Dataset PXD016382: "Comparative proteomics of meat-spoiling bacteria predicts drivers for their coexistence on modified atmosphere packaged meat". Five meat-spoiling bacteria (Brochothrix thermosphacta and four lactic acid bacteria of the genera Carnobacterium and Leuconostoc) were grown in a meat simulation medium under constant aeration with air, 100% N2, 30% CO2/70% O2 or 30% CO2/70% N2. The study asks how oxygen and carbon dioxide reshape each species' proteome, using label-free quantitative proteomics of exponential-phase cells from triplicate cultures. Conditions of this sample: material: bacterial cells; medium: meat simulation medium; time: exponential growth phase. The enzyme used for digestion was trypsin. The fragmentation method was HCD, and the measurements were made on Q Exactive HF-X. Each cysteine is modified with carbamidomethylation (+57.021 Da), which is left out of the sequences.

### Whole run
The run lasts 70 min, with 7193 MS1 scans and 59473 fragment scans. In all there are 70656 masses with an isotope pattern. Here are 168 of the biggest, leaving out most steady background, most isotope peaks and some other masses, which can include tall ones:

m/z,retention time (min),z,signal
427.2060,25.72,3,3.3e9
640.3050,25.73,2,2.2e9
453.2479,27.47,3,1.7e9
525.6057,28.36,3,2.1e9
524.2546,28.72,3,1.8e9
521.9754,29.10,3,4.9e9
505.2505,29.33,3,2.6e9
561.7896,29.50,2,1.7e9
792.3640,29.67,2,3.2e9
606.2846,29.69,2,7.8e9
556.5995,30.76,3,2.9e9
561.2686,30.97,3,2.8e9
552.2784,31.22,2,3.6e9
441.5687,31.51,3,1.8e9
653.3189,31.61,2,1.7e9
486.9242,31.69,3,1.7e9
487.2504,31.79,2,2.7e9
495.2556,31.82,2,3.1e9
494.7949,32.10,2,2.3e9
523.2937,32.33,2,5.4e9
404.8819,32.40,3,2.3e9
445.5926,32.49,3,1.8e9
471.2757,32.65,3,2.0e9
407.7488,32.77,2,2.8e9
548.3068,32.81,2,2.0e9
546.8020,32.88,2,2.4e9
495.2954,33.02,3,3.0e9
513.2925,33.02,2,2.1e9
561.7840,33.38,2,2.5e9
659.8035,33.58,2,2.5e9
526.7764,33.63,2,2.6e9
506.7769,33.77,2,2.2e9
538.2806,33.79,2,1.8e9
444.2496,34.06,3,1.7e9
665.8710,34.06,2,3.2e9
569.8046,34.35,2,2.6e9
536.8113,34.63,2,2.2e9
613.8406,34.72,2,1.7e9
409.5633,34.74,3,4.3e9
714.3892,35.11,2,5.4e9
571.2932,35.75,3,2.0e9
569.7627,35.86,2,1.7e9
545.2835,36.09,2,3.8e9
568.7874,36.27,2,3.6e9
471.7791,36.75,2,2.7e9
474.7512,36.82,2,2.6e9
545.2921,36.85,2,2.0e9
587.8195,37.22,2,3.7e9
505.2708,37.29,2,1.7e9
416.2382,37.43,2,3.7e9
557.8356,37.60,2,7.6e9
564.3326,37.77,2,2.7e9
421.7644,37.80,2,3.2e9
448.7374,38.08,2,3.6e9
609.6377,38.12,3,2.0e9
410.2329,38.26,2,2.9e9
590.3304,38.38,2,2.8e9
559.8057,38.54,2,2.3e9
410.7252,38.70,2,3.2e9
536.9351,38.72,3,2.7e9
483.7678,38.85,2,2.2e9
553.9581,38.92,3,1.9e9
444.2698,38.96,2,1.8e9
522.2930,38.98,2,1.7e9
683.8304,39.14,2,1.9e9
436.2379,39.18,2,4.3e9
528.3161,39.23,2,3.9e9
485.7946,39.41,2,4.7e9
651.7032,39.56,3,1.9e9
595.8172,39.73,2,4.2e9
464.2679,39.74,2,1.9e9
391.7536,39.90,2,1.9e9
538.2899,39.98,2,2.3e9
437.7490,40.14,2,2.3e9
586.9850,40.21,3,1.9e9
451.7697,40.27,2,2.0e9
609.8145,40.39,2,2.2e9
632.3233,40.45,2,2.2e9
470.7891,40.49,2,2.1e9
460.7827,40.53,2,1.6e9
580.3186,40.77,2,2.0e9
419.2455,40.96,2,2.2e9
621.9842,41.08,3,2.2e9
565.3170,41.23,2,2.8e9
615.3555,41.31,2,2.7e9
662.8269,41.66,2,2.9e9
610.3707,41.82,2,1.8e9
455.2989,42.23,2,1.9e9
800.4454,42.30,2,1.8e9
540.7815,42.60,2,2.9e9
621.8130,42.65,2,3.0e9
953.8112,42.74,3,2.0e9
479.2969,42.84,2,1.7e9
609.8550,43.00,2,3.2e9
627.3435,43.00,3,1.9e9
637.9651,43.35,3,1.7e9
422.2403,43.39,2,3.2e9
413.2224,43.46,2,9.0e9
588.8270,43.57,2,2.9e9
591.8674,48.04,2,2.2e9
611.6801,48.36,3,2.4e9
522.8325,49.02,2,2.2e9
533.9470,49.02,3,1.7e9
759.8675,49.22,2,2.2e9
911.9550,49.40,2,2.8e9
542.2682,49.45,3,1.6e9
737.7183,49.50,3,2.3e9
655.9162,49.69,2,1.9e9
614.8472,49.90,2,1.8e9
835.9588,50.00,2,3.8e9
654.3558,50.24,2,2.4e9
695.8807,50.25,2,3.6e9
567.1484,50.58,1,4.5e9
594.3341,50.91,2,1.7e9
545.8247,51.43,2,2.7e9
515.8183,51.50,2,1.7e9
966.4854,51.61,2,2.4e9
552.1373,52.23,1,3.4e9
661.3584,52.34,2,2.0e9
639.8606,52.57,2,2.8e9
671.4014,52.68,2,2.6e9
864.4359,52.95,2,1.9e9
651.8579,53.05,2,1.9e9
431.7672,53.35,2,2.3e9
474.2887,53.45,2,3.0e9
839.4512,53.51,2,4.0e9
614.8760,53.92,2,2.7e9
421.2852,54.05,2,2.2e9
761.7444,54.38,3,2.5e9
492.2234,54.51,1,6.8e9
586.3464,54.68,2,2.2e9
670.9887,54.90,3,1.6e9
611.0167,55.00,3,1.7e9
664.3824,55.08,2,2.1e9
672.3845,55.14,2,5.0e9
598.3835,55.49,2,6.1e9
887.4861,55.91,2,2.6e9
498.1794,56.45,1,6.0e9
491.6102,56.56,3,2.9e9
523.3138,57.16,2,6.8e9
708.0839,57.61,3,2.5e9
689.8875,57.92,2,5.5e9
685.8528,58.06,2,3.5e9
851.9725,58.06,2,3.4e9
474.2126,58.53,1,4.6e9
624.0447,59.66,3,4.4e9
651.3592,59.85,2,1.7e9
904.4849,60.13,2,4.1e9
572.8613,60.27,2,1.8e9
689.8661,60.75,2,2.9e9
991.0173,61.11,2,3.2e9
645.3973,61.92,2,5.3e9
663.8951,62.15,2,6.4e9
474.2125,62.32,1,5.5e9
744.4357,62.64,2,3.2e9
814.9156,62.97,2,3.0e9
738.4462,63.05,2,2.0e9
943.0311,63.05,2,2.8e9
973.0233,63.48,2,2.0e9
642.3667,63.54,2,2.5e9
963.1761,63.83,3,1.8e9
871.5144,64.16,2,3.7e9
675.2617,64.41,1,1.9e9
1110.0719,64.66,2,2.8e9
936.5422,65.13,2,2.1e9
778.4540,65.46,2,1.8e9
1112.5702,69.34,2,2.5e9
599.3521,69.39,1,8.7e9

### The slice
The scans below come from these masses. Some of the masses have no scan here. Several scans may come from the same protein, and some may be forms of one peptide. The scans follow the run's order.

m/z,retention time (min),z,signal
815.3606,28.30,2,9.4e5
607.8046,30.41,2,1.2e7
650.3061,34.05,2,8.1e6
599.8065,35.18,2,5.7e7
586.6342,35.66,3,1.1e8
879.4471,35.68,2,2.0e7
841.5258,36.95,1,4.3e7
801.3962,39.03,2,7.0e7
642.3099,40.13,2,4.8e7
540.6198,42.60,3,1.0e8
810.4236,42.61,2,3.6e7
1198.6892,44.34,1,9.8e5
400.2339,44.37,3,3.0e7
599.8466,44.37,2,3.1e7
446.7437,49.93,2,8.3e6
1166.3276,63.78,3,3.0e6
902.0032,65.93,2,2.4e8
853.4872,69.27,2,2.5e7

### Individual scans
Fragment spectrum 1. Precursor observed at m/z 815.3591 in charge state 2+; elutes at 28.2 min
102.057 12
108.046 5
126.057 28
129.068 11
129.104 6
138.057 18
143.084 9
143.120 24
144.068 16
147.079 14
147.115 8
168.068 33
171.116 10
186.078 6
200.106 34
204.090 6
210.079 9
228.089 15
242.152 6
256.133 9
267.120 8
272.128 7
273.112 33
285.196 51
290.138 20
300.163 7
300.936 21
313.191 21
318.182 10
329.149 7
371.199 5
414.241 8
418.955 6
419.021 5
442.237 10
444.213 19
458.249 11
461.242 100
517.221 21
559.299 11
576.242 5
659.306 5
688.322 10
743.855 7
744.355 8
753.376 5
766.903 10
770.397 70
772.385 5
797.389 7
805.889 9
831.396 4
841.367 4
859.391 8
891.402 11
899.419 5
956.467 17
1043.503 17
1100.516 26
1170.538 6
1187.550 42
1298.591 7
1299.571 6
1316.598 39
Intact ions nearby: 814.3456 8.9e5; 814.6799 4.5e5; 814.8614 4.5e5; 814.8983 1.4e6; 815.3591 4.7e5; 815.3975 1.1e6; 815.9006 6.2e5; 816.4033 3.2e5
Top hit: unknown

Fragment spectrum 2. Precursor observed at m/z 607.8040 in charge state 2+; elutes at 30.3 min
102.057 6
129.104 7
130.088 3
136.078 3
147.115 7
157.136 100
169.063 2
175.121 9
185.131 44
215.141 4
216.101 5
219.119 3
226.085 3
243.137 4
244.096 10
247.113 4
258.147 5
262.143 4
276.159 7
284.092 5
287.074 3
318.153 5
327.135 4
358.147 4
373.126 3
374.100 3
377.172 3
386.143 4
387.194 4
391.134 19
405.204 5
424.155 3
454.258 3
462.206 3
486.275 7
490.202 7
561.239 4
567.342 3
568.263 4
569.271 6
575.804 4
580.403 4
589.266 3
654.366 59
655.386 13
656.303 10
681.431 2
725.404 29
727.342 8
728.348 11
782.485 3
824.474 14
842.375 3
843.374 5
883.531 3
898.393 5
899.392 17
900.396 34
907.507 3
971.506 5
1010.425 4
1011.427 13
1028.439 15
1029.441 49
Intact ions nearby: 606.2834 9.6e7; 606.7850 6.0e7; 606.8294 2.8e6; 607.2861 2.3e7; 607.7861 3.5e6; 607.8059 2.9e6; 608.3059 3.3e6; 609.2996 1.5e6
Top hit: NEM(ox)VAPAPVDR
Assignment confidence: confident, 99%
Peak annotations:
- y6, 654.366
- y7, 725.404
- b3, 391.134
- y8, 824.474
- b2, 244.096
- y1, 175.121
- y4, 486.275
- b4, 490.202
- immonium E, 102.057
- a2, 216.101
- M(ox)VA internal, 318.153
- y9, 971.506
- b5, 561.239
- b3-CH4SO, 327.135
- parent-CH4SO(2+), 575.804
- y9-CH4SO, 907.507
- a4, 462.206
- b3-H2O, 373.126
- b2-H2O, 226.085

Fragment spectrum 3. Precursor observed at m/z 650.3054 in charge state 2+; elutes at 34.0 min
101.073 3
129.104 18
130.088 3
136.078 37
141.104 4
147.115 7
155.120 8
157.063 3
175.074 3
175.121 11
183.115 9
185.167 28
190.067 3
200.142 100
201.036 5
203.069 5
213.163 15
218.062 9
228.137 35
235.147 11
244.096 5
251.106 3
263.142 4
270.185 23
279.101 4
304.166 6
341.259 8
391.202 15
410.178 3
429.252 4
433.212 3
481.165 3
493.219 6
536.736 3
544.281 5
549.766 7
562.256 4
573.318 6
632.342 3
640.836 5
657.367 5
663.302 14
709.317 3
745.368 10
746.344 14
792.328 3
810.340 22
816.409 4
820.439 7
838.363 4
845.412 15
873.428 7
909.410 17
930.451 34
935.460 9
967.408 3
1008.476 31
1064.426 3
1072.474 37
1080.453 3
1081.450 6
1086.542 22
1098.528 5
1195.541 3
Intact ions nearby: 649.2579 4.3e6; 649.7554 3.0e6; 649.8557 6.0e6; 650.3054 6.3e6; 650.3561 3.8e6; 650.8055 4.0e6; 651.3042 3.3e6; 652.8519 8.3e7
Top hit: NIYVM(ox)TEEER
Assignment confidence: confident, 99%
Peak annotations:
- a2, 200.142
- immonium Y, 136.078
- y8, 1072.474
- b2, 228.137
- y8-CH4SO, 1008.476
- y6, 810.340
- y7, 909.410
- b3, 391.202
- y7-CH4SO, 845.412
- y5, 663.302
- y6-CH4SO, 746.344
- YV-CO internal, 235.147
- y1, 175.121
- y2, 304.166
- YV internal, 263.142
- y4, 562.256
- y3, 433.212
- YVM(ox) internal, 410.178
- y8(2+), 536.736
- y6-H2O, 792.328

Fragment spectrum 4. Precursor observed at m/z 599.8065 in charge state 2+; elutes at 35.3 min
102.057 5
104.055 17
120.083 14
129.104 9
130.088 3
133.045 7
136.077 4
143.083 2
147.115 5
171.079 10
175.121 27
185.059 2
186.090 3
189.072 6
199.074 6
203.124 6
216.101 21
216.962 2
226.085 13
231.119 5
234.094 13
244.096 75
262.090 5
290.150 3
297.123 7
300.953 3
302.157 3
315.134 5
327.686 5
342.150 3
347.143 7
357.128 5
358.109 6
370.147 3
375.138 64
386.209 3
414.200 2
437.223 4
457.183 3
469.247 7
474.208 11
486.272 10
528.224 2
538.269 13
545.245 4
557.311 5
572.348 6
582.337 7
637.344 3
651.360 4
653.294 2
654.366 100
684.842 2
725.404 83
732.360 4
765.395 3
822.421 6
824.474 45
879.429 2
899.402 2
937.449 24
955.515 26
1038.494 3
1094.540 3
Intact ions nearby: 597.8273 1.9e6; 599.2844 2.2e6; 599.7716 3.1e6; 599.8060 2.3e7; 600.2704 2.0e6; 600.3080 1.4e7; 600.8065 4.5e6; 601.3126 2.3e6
Compared with scan 2, this peptide measures about 15.99 Da lighter. The peaks in common include that scan's b2, y1, y4, y6, y7 and y8. Moved by the same mass: that scan's b3 to 375.138, b4 to 474.208, b5 to 545.245, y9 to 955.515.
Top hit: NEMVAPAPVDR
Assignment confidence: confident, 99%
Peak annotations:
- y6, 654.366
- y7, 725.404
- b2, 244.096
- b3, 375.138
- y8, 824.474
- y1, 175.121
- y9, 955.515
- a2, 216.101
- immonium M, 104.055
- b2-H2O, 226.085
- b4, 474.208
- y4, 486.272
- a3, 347.143
- y4-NH3, 469.247
- MV-CO internal, 203.124
- b3-NH3, 358.109
- MV internal, 231.119
- immonium E, 102.057
- y5, 557.311
- b3-H2O, 357.128
- y6(2+), 327.686
- b5, 545.245
- MVA internal, 302.157
- y6-NH3, 637.344
- b4-NH3, 457.183
- y2, 290.150
- b5-NH3, 528.224

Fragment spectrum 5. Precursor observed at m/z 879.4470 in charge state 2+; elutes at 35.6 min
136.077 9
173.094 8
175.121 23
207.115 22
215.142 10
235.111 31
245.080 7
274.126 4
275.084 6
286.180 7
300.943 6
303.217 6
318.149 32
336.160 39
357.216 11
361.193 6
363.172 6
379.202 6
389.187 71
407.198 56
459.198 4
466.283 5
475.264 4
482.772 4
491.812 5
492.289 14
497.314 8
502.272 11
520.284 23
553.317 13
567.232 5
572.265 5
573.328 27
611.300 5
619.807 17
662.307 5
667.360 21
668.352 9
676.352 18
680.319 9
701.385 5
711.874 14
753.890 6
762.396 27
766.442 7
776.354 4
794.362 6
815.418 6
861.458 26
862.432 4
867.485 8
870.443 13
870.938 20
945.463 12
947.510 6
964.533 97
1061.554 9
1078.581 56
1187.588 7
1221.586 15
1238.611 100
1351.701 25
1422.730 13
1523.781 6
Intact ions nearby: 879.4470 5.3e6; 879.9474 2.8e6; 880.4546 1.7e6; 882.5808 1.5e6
Top hit: AYTAICNPTVNSYKR
Assignment confidence: confident, 99%
Peak annotations:
- y10, 1238.611
- y8, 964.533
- b4-H2O, 389.187
- b4, 407.198
- y9, 1078.581
- b3, 336.160
- b3-H2O, 318.149
- b2, 235.111
- y13(2+), 762.396
- y11, 1351.701
- b5, 520.284
- y1, 175.121
- a2, 207.115
- y5, 667.360
- parent-NH3(2+), 870.938
- y11(2+), 676.352
- y10(2+), 619.807
- y10-NH3, 1221.586
- y12(2+), 711.874
- a5, 492.289
- y4, 553.317
- parent-H2O(2+), 870.443
- y12, 1422.730
- b5-H2O, 502.272
- b6, 680.319
- immonium Y, 136.077
- y9-NH3, 1061.554
- y7, 867.485
- TA internal, 173.094
- TAI internal, 286.180
- CN internal, 275.084
- a4, 379.202
- y2, 303.217
- y13, 1523.781
- y8-NH3, 947.510
- b7, 794.362
- y13-NH3(2+), 753.890
- y3, 466.283
- b6-H2O, 662.307
- y10-NH3(2+), 611.300
- IC internal, 274.126
- y8(2+), 482.772
- b7-H2O, 776.354

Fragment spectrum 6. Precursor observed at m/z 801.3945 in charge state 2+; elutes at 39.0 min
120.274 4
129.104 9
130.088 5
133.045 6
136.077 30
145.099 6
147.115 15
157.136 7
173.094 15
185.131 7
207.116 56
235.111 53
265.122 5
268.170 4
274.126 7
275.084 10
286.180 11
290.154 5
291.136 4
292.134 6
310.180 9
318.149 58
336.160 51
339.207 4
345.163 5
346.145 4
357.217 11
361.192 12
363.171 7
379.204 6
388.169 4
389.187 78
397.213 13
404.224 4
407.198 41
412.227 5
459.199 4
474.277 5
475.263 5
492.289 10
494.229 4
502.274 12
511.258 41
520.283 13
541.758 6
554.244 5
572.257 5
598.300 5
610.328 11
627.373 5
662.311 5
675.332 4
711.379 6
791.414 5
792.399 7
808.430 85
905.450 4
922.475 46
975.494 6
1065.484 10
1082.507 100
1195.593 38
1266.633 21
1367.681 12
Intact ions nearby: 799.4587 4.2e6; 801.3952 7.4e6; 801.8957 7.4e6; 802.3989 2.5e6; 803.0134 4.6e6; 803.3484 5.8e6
Relative to scan 5, this peptide measures about 156.11 Da lighter. Recurring here: that scan's b2, b3, b4 and b5. Moved by the same mass: that scan's y2 to 147.115 (y1 here), y3 to 310.180 (y2 here), y4 to 397.213 (y3 here), y5 to 511.258 (y4 here), y7 to 711.379 (y6 here).
Top hit: AYTAICNPTVNSYK
Assignment confidence: confident, 99%
Peak annotations:
- y9, 1082.507
- y7, 808.430
- b4-H2O, 389.187
- b3-H2O, 318.149
- a2, 207.116
- b2, 235.111
- b3, 336.160
- y8, 922.475
- y4, 511.258
- b4, 407.198
- y10, 1195.593
- immonium Y, 136.077
- y11, 1266.633
- TA internal, 173.094
- y1, 147.115
- b5, 520.283
- y3, 397.213
- y12, 1367.681
- b5-H2O, 502.274
- TAI internal, 286.180
- y5, 610.328
- a5, 492.289
- CN internal, 275.084
- y9-NH3, 1065.484
- y1-H2O, 129.104
- y2, 310.180
- IC internal, 274.126
- AI-CO internal, 157.136
- AI internal, 185.131
- TA-CO internal, 145.099
- y9(2+), 541.758
- y6, 711.379
- immonium C(cam), 133.045
- y3-H2O, 379.204
- NPTV internal, 412.227
- y10(2+), 598.300
- b6-H2O, 662.311
- YT internal, 265.122
- y1-NH3, 130.088
- AIC internal, 345.163
- y8-NH3, 905.450
- ICN internal, 388.169
- y4-NH3, 494.229
- y12-H2O(2+), 675.332
- TAI-H2O internal, 268.170

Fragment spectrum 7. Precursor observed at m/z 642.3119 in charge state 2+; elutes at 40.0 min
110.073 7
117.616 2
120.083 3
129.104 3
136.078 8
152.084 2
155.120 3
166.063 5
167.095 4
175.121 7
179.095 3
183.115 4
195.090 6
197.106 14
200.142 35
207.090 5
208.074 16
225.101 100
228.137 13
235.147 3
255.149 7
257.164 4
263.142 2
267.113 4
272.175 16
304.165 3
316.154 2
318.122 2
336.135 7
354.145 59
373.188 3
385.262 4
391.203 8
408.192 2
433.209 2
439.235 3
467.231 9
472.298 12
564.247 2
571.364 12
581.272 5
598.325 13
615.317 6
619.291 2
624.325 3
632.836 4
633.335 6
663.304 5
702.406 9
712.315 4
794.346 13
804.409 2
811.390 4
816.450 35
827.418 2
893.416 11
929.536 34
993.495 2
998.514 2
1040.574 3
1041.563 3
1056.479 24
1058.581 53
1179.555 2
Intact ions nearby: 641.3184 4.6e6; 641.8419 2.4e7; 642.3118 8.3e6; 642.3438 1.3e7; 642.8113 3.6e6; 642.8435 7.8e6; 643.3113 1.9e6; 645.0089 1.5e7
Compared with scan 3, the neutral mass is about 15.99 Da lighter. The peaks in common include that scan's b2, b3, y1, y2, y3 and y5. Moved by the same mass: scan 3's y6 to 794.346, y7 to 893.416, y8 to 1056.479.
Top hit: NIYVMTEEER
Assignment confidence: confident, 99%
Peak annotations:
- a2, 200.142
- y8, 1056.479
- y6, 794.346
- b2, 228.137
- y7, 893.416
- b3, 391.203
- immonium Y, 136.078
- y1, 175.121
- y5, 663.304
- b3-H2O, 373.188
- y2, 304.165
- y3, 433.209
Looks chimeric with: SHEINMVSIPR [z=2] - b2 225.101, y2 272.175, b3 354.145, y3 385.262, b4 467.231, y5 571.364, b5 581.272, y6 702.406, b6 712.315, b7 811.390, y7 816.450, y8 929.536, y9 1058.581

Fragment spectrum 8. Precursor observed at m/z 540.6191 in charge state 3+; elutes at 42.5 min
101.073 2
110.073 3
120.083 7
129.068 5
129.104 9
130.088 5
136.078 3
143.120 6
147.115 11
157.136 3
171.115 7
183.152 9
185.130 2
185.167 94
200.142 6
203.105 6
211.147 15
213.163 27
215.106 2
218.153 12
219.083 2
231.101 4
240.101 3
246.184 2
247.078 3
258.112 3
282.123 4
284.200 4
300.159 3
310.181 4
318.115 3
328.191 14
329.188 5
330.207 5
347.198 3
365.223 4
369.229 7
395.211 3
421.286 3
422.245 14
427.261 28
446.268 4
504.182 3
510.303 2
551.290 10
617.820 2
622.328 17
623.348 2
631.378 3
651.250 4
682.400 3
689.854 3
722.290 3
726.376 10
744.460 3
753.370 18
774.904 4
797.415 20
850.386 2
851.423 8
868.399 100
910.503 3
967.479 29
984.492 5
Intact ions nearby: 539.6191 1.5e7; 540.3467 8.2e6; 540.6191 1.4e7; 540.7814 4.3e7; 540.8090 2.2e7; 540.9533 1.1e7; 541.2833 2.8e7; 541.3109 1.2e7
Top hit: AGLGSHIYNNFVEAK
Assignment confidence: fairly confident, 90%
Peak annotations:
- y2, 218.153
- y1, 147.115
- y1-H2O, 129.104
- immonium F, 120.083
- y2-H2O, 200.142
- b2, 129.068
- y1-NH3, 130.088
- y8, 984.492
- y3-H2O, 329.188
- y14(2+), 774.904
- y4, 446.268
- immonium Y, 136.078
- y3, 347.198
- immonium H, 110.073
- y12(2+), 689.854
- y10(2+), 617.820
- a2, 101.073
Looks chimeric with: IVDMAEGFAK [z=2] - b2 213.163, b3 328.191, y3 365.223, y4 422.245, y5 551.290, y6 622.328, y7 753.370, y8 868.399

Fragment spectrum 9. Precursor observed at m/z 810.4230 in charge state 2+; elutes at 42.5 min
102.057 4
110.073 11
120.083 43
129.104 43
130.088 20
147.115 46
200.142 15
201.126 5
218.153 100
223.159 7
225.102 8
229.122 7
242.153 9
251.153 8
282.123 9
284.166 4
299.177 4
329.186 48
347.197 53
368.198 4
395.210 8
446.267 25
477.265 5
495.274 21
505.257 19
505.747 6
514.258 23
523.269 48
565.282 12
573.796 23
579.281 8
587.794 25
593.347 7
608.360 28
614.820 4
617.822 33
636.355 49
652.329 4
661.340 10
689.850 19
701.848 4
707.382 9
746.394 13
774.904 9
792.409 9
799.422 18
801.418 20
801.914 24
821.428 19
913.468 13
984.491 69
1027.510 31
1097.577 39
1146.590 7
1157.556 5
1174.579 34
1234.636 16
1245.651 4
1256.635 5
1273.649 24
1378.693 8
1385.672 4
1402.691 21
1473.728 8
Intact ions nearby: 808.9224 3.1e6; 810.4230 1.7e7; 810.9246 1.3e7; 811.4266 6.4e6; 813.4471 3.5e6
Same neutral mass as scan 8, in a different charge state and at about the same time. Shared peaks include scan 8's y1, y2, y3, y4, y8, y10(2+), y12(2+) and y14(2+).
Top hit: AGLGSHIYNNFVEAK
Assignment confidence: confident, 99%
Peak annotations:
- y2, 218.153
- y8, 984.491
- y3, 347.197
- b7, 636.355
- y3-H2O, 329.186
- b6, 523.269
- y1, 147.115
- immonium F, 120.083
- y1-H2O, 129.104
- y9, 1097.577
- b11, 1174.579
- y10(2+), 617.822
- b10, 1027.510
- a7, 608.360
- y4, 446.267
- b11(2+), 587.794
- parent-NH3(2+), 801.914
- b12, 1273.649
- b10(2+), 514.258
- a6, 495.274
- b13, 1402.691
- y1-NH3, 130.088
- parent-H2O(2+), 801.418
- y12(2+), 689.850
- b6-H2O, 505.257
- y7, 821.428
- b8, 799.422
- y10, 1234.636
- y2-H2O, 200.142
- b9, 913.468
- y13(2+), 746.394
- immonium H, 110.073
- y11(2+), 661.340
- y14(2+), 774.904
- GSH internal, 282.123
- y6, 707.382
- b3, 242.153
- b11-NH3(2+), 579.281
- y12, 1378.693
- b14, 1473.728
- LGSH internal, 395.210
- HI internal, 251.153
- SH internal, 225.102
- HI-CO internal, 223.159
- a11, 1146.590
- VE internal, 229.122
- b10-NH3(2+), 505.747
- b11-NH3, 1157.556
- y2-NH3, 201.126
- y11-H2O(2+), 652.329
- b13-NH3, 1385.672
- b13(2+), 701.848
- b4, 299.177
- b5-H2O, 368.198
- immonium E, 102.057
- a12, 1245.651

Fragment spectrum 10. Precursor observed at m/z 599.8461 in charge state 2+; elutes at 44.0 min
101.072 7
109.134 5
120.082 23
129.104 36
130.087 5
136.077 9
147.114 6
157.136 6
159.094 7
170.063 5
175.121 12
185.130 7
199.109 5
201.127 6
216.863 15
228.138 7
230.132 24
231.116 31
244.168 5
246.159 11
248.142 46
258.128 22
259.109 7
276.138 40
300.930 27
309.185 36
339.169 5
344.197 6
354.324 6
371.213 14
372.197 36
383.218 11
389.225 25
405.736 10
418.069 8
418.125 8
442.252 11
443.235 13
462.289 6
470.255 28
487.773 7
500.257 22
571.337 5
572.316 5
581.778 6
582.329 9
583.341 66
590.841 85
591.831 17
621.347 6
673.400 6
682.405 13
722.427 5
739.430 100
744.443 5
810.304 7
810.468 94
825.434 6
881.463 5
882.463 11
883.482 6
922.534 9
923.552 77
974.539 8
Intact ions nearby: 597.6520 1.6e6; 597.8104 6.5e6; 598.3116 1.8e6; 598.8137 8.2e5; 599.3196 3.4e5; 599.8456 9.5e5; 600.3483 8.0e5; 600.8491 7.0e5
Top hit: QFLAGVLSHAR
Assignment confidence: confident, 99%
Peak annotations:
- y7, 739.430
- y8, 810.468
- parent-H2O(2+), 590.841
- y9, 923.552
- y5, 583.341
- a2, 248.142
- b2, 276.138
- b3-NH3, 372.197
- y4, 470.255
- b3, 389.225
- immonium F, 120.082
- b2-H2O, 258.128
- b5-NH3, 500.257
- b3-H2O, 371.213
- y6, 682.405
- b4-NH3, 443.235
- y1, 175.121
- y3, 383.218
- b4-H2O, 442.252
- y2, 246.159
- y8(2+), 405.736
- AGV internal, 228.138
- a1, 101.072
- LA internal, 185.130
- b2-NH3, 259.109
- LA-CO internal, 157.136
- LS internal, 201.127

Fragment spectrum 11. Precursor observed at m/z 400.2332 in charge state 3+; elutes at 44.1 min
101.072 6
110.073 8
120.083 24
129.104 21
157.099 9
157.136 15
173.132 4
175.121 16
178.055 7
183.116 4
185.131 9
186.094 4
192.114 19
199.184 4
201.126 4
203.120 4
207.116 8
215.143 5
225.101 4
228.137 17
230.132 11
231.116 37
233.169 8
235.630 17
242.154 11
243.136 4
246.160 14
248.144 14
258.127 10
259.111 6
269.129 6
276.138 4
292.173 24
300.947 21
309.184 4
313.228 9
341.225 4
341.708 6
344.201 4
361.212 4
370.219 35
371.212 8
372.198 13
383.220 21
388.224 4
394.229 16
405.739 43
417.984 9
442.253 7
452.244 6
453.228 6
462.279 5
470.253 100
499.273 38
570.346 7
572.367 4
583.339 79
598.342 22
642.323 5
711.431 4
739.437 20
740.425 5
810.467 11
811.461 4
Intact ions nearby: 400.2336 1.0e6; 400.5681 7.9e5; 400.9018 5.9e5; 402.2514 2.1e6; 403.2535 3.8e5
Same neutral mass as scan 10, in a different charge state and at about the same time. Recurring here: that scan's y1, y2, y3, y4, y5, y7, y8 and y8(2+).
Top hit: QFLAGVLSHAR
Assignment confidence: confident, 99%
Peak annotations:
- y4, 470.253
- y5, 583.339
- y8(2+), 405.739
- b5-H2O, 499.273
- y7(2+), 370.219
- y5(2+), 292.173
- immonium F, 120.083
- b6-H2O, 598.342
- y3, 383.220
- GV-CO internal, 129.104
- y7, 739.437
- y3(2+), 192.114
- y4(2+), 235.630
- AGV internal, 228.137
- parent-H2O(3+), 394.229
- y1, 175.121
- LA-CO internal, 157.136
- y2, 246.160
- a2, 248.144
- b3-NH3, 372.198
- y8, 810.467
- LAG internal, 242.154
- b2-H2O, 258.127
- LA internal, 185.131
- GV internal, 157.099
- immonium H, 110.073
- b3-H2O, 371.212
- b4-H2O, 442.253
- a1, 101.072
- y6(2+), 341.708
- y4-H2O, 452.244
- b2-NH3, 259.111
- y4-NH3, 453.228
- y9(2+), 462.279
- LS-CO internal, 173.132
- b2, 276.138
- b7-H2O, 711.431
- y7-H2O(2+), 361.212
- LAGV internal, 341.225
- LS-H2O internal, 183.116
- SH internal, 225.101
- LS internal, 201.126

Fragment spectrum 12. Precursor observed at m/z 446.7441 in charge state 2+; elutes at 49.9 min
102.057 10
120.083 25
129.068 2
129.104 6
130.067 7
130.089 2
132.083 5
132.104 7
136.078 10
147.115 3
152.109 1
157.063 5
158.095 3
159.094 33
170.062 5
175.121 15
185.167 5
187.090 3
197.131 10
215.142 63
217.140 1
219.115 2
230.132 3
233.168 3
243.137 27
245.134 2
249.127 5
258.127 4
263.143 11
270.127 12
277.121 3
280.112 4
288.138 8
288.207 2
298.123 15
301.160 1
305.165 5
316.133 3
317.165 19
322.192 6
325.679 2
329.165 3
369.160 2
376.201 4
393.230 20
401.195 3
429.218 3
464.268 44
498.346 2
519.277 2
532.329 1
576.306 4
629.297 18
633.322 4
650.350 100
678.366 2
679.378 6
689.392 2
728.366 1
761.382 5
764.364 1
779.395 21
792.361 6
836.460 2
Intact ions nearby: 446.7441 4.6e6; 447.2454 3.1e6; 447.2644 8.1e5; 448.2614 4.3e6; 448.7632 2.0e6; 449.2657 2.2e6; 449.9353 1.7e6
Top hit: LEWAAFR
Assignment confidence: tentative, 50%
Lower-ranked matches: IEWAAFR (tentative, 50%)
Peak annotations (first sequence):
- y5, 650.350
- a2, 215.142
- y4, 464.268
- immonium W, 159.094
- b2, 243.137
- immonium F, 120.083
- y6, 779.395
- y3, 393.230
- y5-NH3(2+), 317.165
- y1, 175.121
- EW-H2O internal, 298.123
- immonium E, 102.057
- EW-CO internal, 288.138
- y2, 322.192
- y2-NH3, 305.165
- y6-H2O, 761.382
- y3-NH3, 376.201
- y5-NH3, 633.322
- WA internal, 258.127
- y1-NH3, 158.095
- b3, 429.218
- EW internal, 316.133
- WAA internal, 329.165
- WA-CO internal, 230.132
- y5(2+), 325.679
- AF internal, 219.115

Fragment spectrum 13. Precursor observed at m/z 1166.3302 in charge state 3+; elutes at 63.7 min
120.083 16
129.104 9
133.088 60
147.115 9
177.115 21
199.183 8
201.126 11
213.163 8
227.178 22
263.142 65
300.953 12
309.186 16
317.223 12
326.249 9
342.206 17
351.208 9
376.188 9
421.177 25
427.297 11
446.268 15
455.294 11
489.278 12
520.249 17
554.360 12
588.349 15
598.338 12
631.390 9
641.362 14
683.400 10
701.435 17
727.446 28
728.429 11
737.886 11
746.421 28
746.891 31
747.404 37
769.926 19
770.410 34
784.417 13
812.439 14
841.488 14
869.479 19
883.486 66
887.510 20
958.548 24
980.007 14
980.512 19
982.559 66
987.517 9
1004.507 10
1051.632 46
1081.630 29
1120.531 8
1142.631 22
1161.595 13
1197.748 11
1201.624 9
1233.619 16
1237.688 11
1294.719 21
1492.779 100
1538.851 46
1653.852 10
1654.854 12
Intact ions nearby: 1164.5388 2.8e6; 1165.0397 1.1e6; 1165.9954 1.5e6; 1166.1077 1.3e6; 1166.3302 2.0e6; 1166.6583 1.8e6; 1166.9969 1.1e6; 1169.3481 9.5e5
Top hit: no reliable match

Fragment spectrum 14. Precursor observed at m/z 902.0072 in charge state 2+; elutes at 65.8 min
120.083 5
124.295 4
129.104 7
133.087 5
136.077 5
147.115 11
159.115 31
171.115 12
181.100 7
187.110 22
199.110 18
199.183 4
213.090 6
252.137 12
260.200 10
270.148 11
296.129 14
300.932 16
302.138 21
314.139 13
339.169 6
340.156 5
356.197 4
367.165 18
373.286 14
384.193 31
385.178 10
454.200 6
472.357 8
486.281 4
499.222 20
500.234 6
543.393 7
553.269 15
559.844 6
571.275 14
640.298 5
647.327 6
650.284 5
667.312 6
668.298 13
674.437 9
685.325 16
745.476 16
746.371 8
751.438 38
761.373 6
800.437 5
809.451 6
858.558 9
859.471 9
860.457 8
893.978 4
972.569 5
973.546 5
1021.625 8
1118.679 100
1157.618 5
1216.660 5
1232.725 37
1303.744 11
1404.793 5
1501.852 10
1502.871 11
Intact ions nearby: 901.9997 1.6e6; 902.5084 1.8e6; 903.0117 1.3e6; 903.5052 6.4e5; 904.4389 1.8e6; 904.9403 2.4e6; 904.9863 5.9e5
Top hit: SVDPTANPYLAMAVLLK
Assignment confidence: confident, 99%
Peak annotations:
- y10, 1118.679
- y14(2+), 751.438
- y11, 1232.725
- PTAN internal, 384.193
- a2, 159.115
- b2, 187.110
- b3, 302.138
- PT internal, 199.110
- b7, 685.325
- y7, 745.476
- b6-H2O, 553.269
- y3, 373.286
- b6, 571.275
- DPT-H2O internal, 296.129
- b7-NH3, 668.298
- DPT internal, 314.139
- PTA-H2O internal, 252.137
- AV internal, 171.115
- PTA internal, 270.148
- y1, 147.115
- DPTA internal, 385.178
- y2, 260.200
- y14, 1501.852
- y8, 858.558
- y6, 674.437
- y9, 1021.625
- y4, 472.357
- y5, 543.393
- PT-H2O internal, 181.100
- y1-H2O, 129.104
- b7-H2O, 667.312
- y10(2+), 559.844
- PYLAMA internal, 647.327
- DP internal, 213.090
- y15-NH3(2+), 800.437
- y13, 1404.793
- immonium Y, 136.077

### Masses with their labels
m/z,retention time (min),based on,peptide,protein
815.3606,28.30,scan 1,unknown,-
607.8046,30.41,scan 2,NEM(ox)VAPAPVDR,glnA
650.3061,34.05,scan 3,NIYVM(ox)TEEER,glnA
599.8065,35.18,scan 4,NEMVAPAPVDR,glnA
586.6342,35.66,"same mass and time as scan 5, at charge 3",AYTAICNPTVNSYKR,glnA
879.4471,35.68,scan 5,AYTAICNPTVNSYKR,glnA
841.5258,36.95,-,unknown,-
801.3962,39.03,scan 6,AYTAICNPTVNSYK,glnA
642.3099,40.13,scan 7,NIYVMTEEER,glnA
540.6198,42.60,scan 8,AGLGSHIYNNFVEAK,glnA
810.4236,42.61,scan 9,AGLGSHIYNNFVEAK,glnA
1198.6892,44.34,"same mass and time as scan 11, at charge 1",QFLAGVLSHAR,glnA
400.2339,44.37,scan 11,QFLAGVLSHAR,glnA
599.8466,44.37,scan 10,QFLAGVLSHAR,glnA
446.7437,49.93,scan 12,LEWAAFR (I or L uncertain),glnA
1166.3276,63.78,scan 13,unknown,-
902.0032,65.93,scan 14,SVDPTANPYLAMAVLLK,glnA
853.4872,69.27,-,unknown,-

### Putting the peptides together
- Scans 2, 3, 4, 5, 6, 7, 8, 9, 10, 11, 12 and 14: 8 peptides of Glutamine synthetase (glnA, A0AAW8RGU0). These scans cover residues 273-298, 336-352, 360-380, 407-421 and 423-429 of its 444 residues.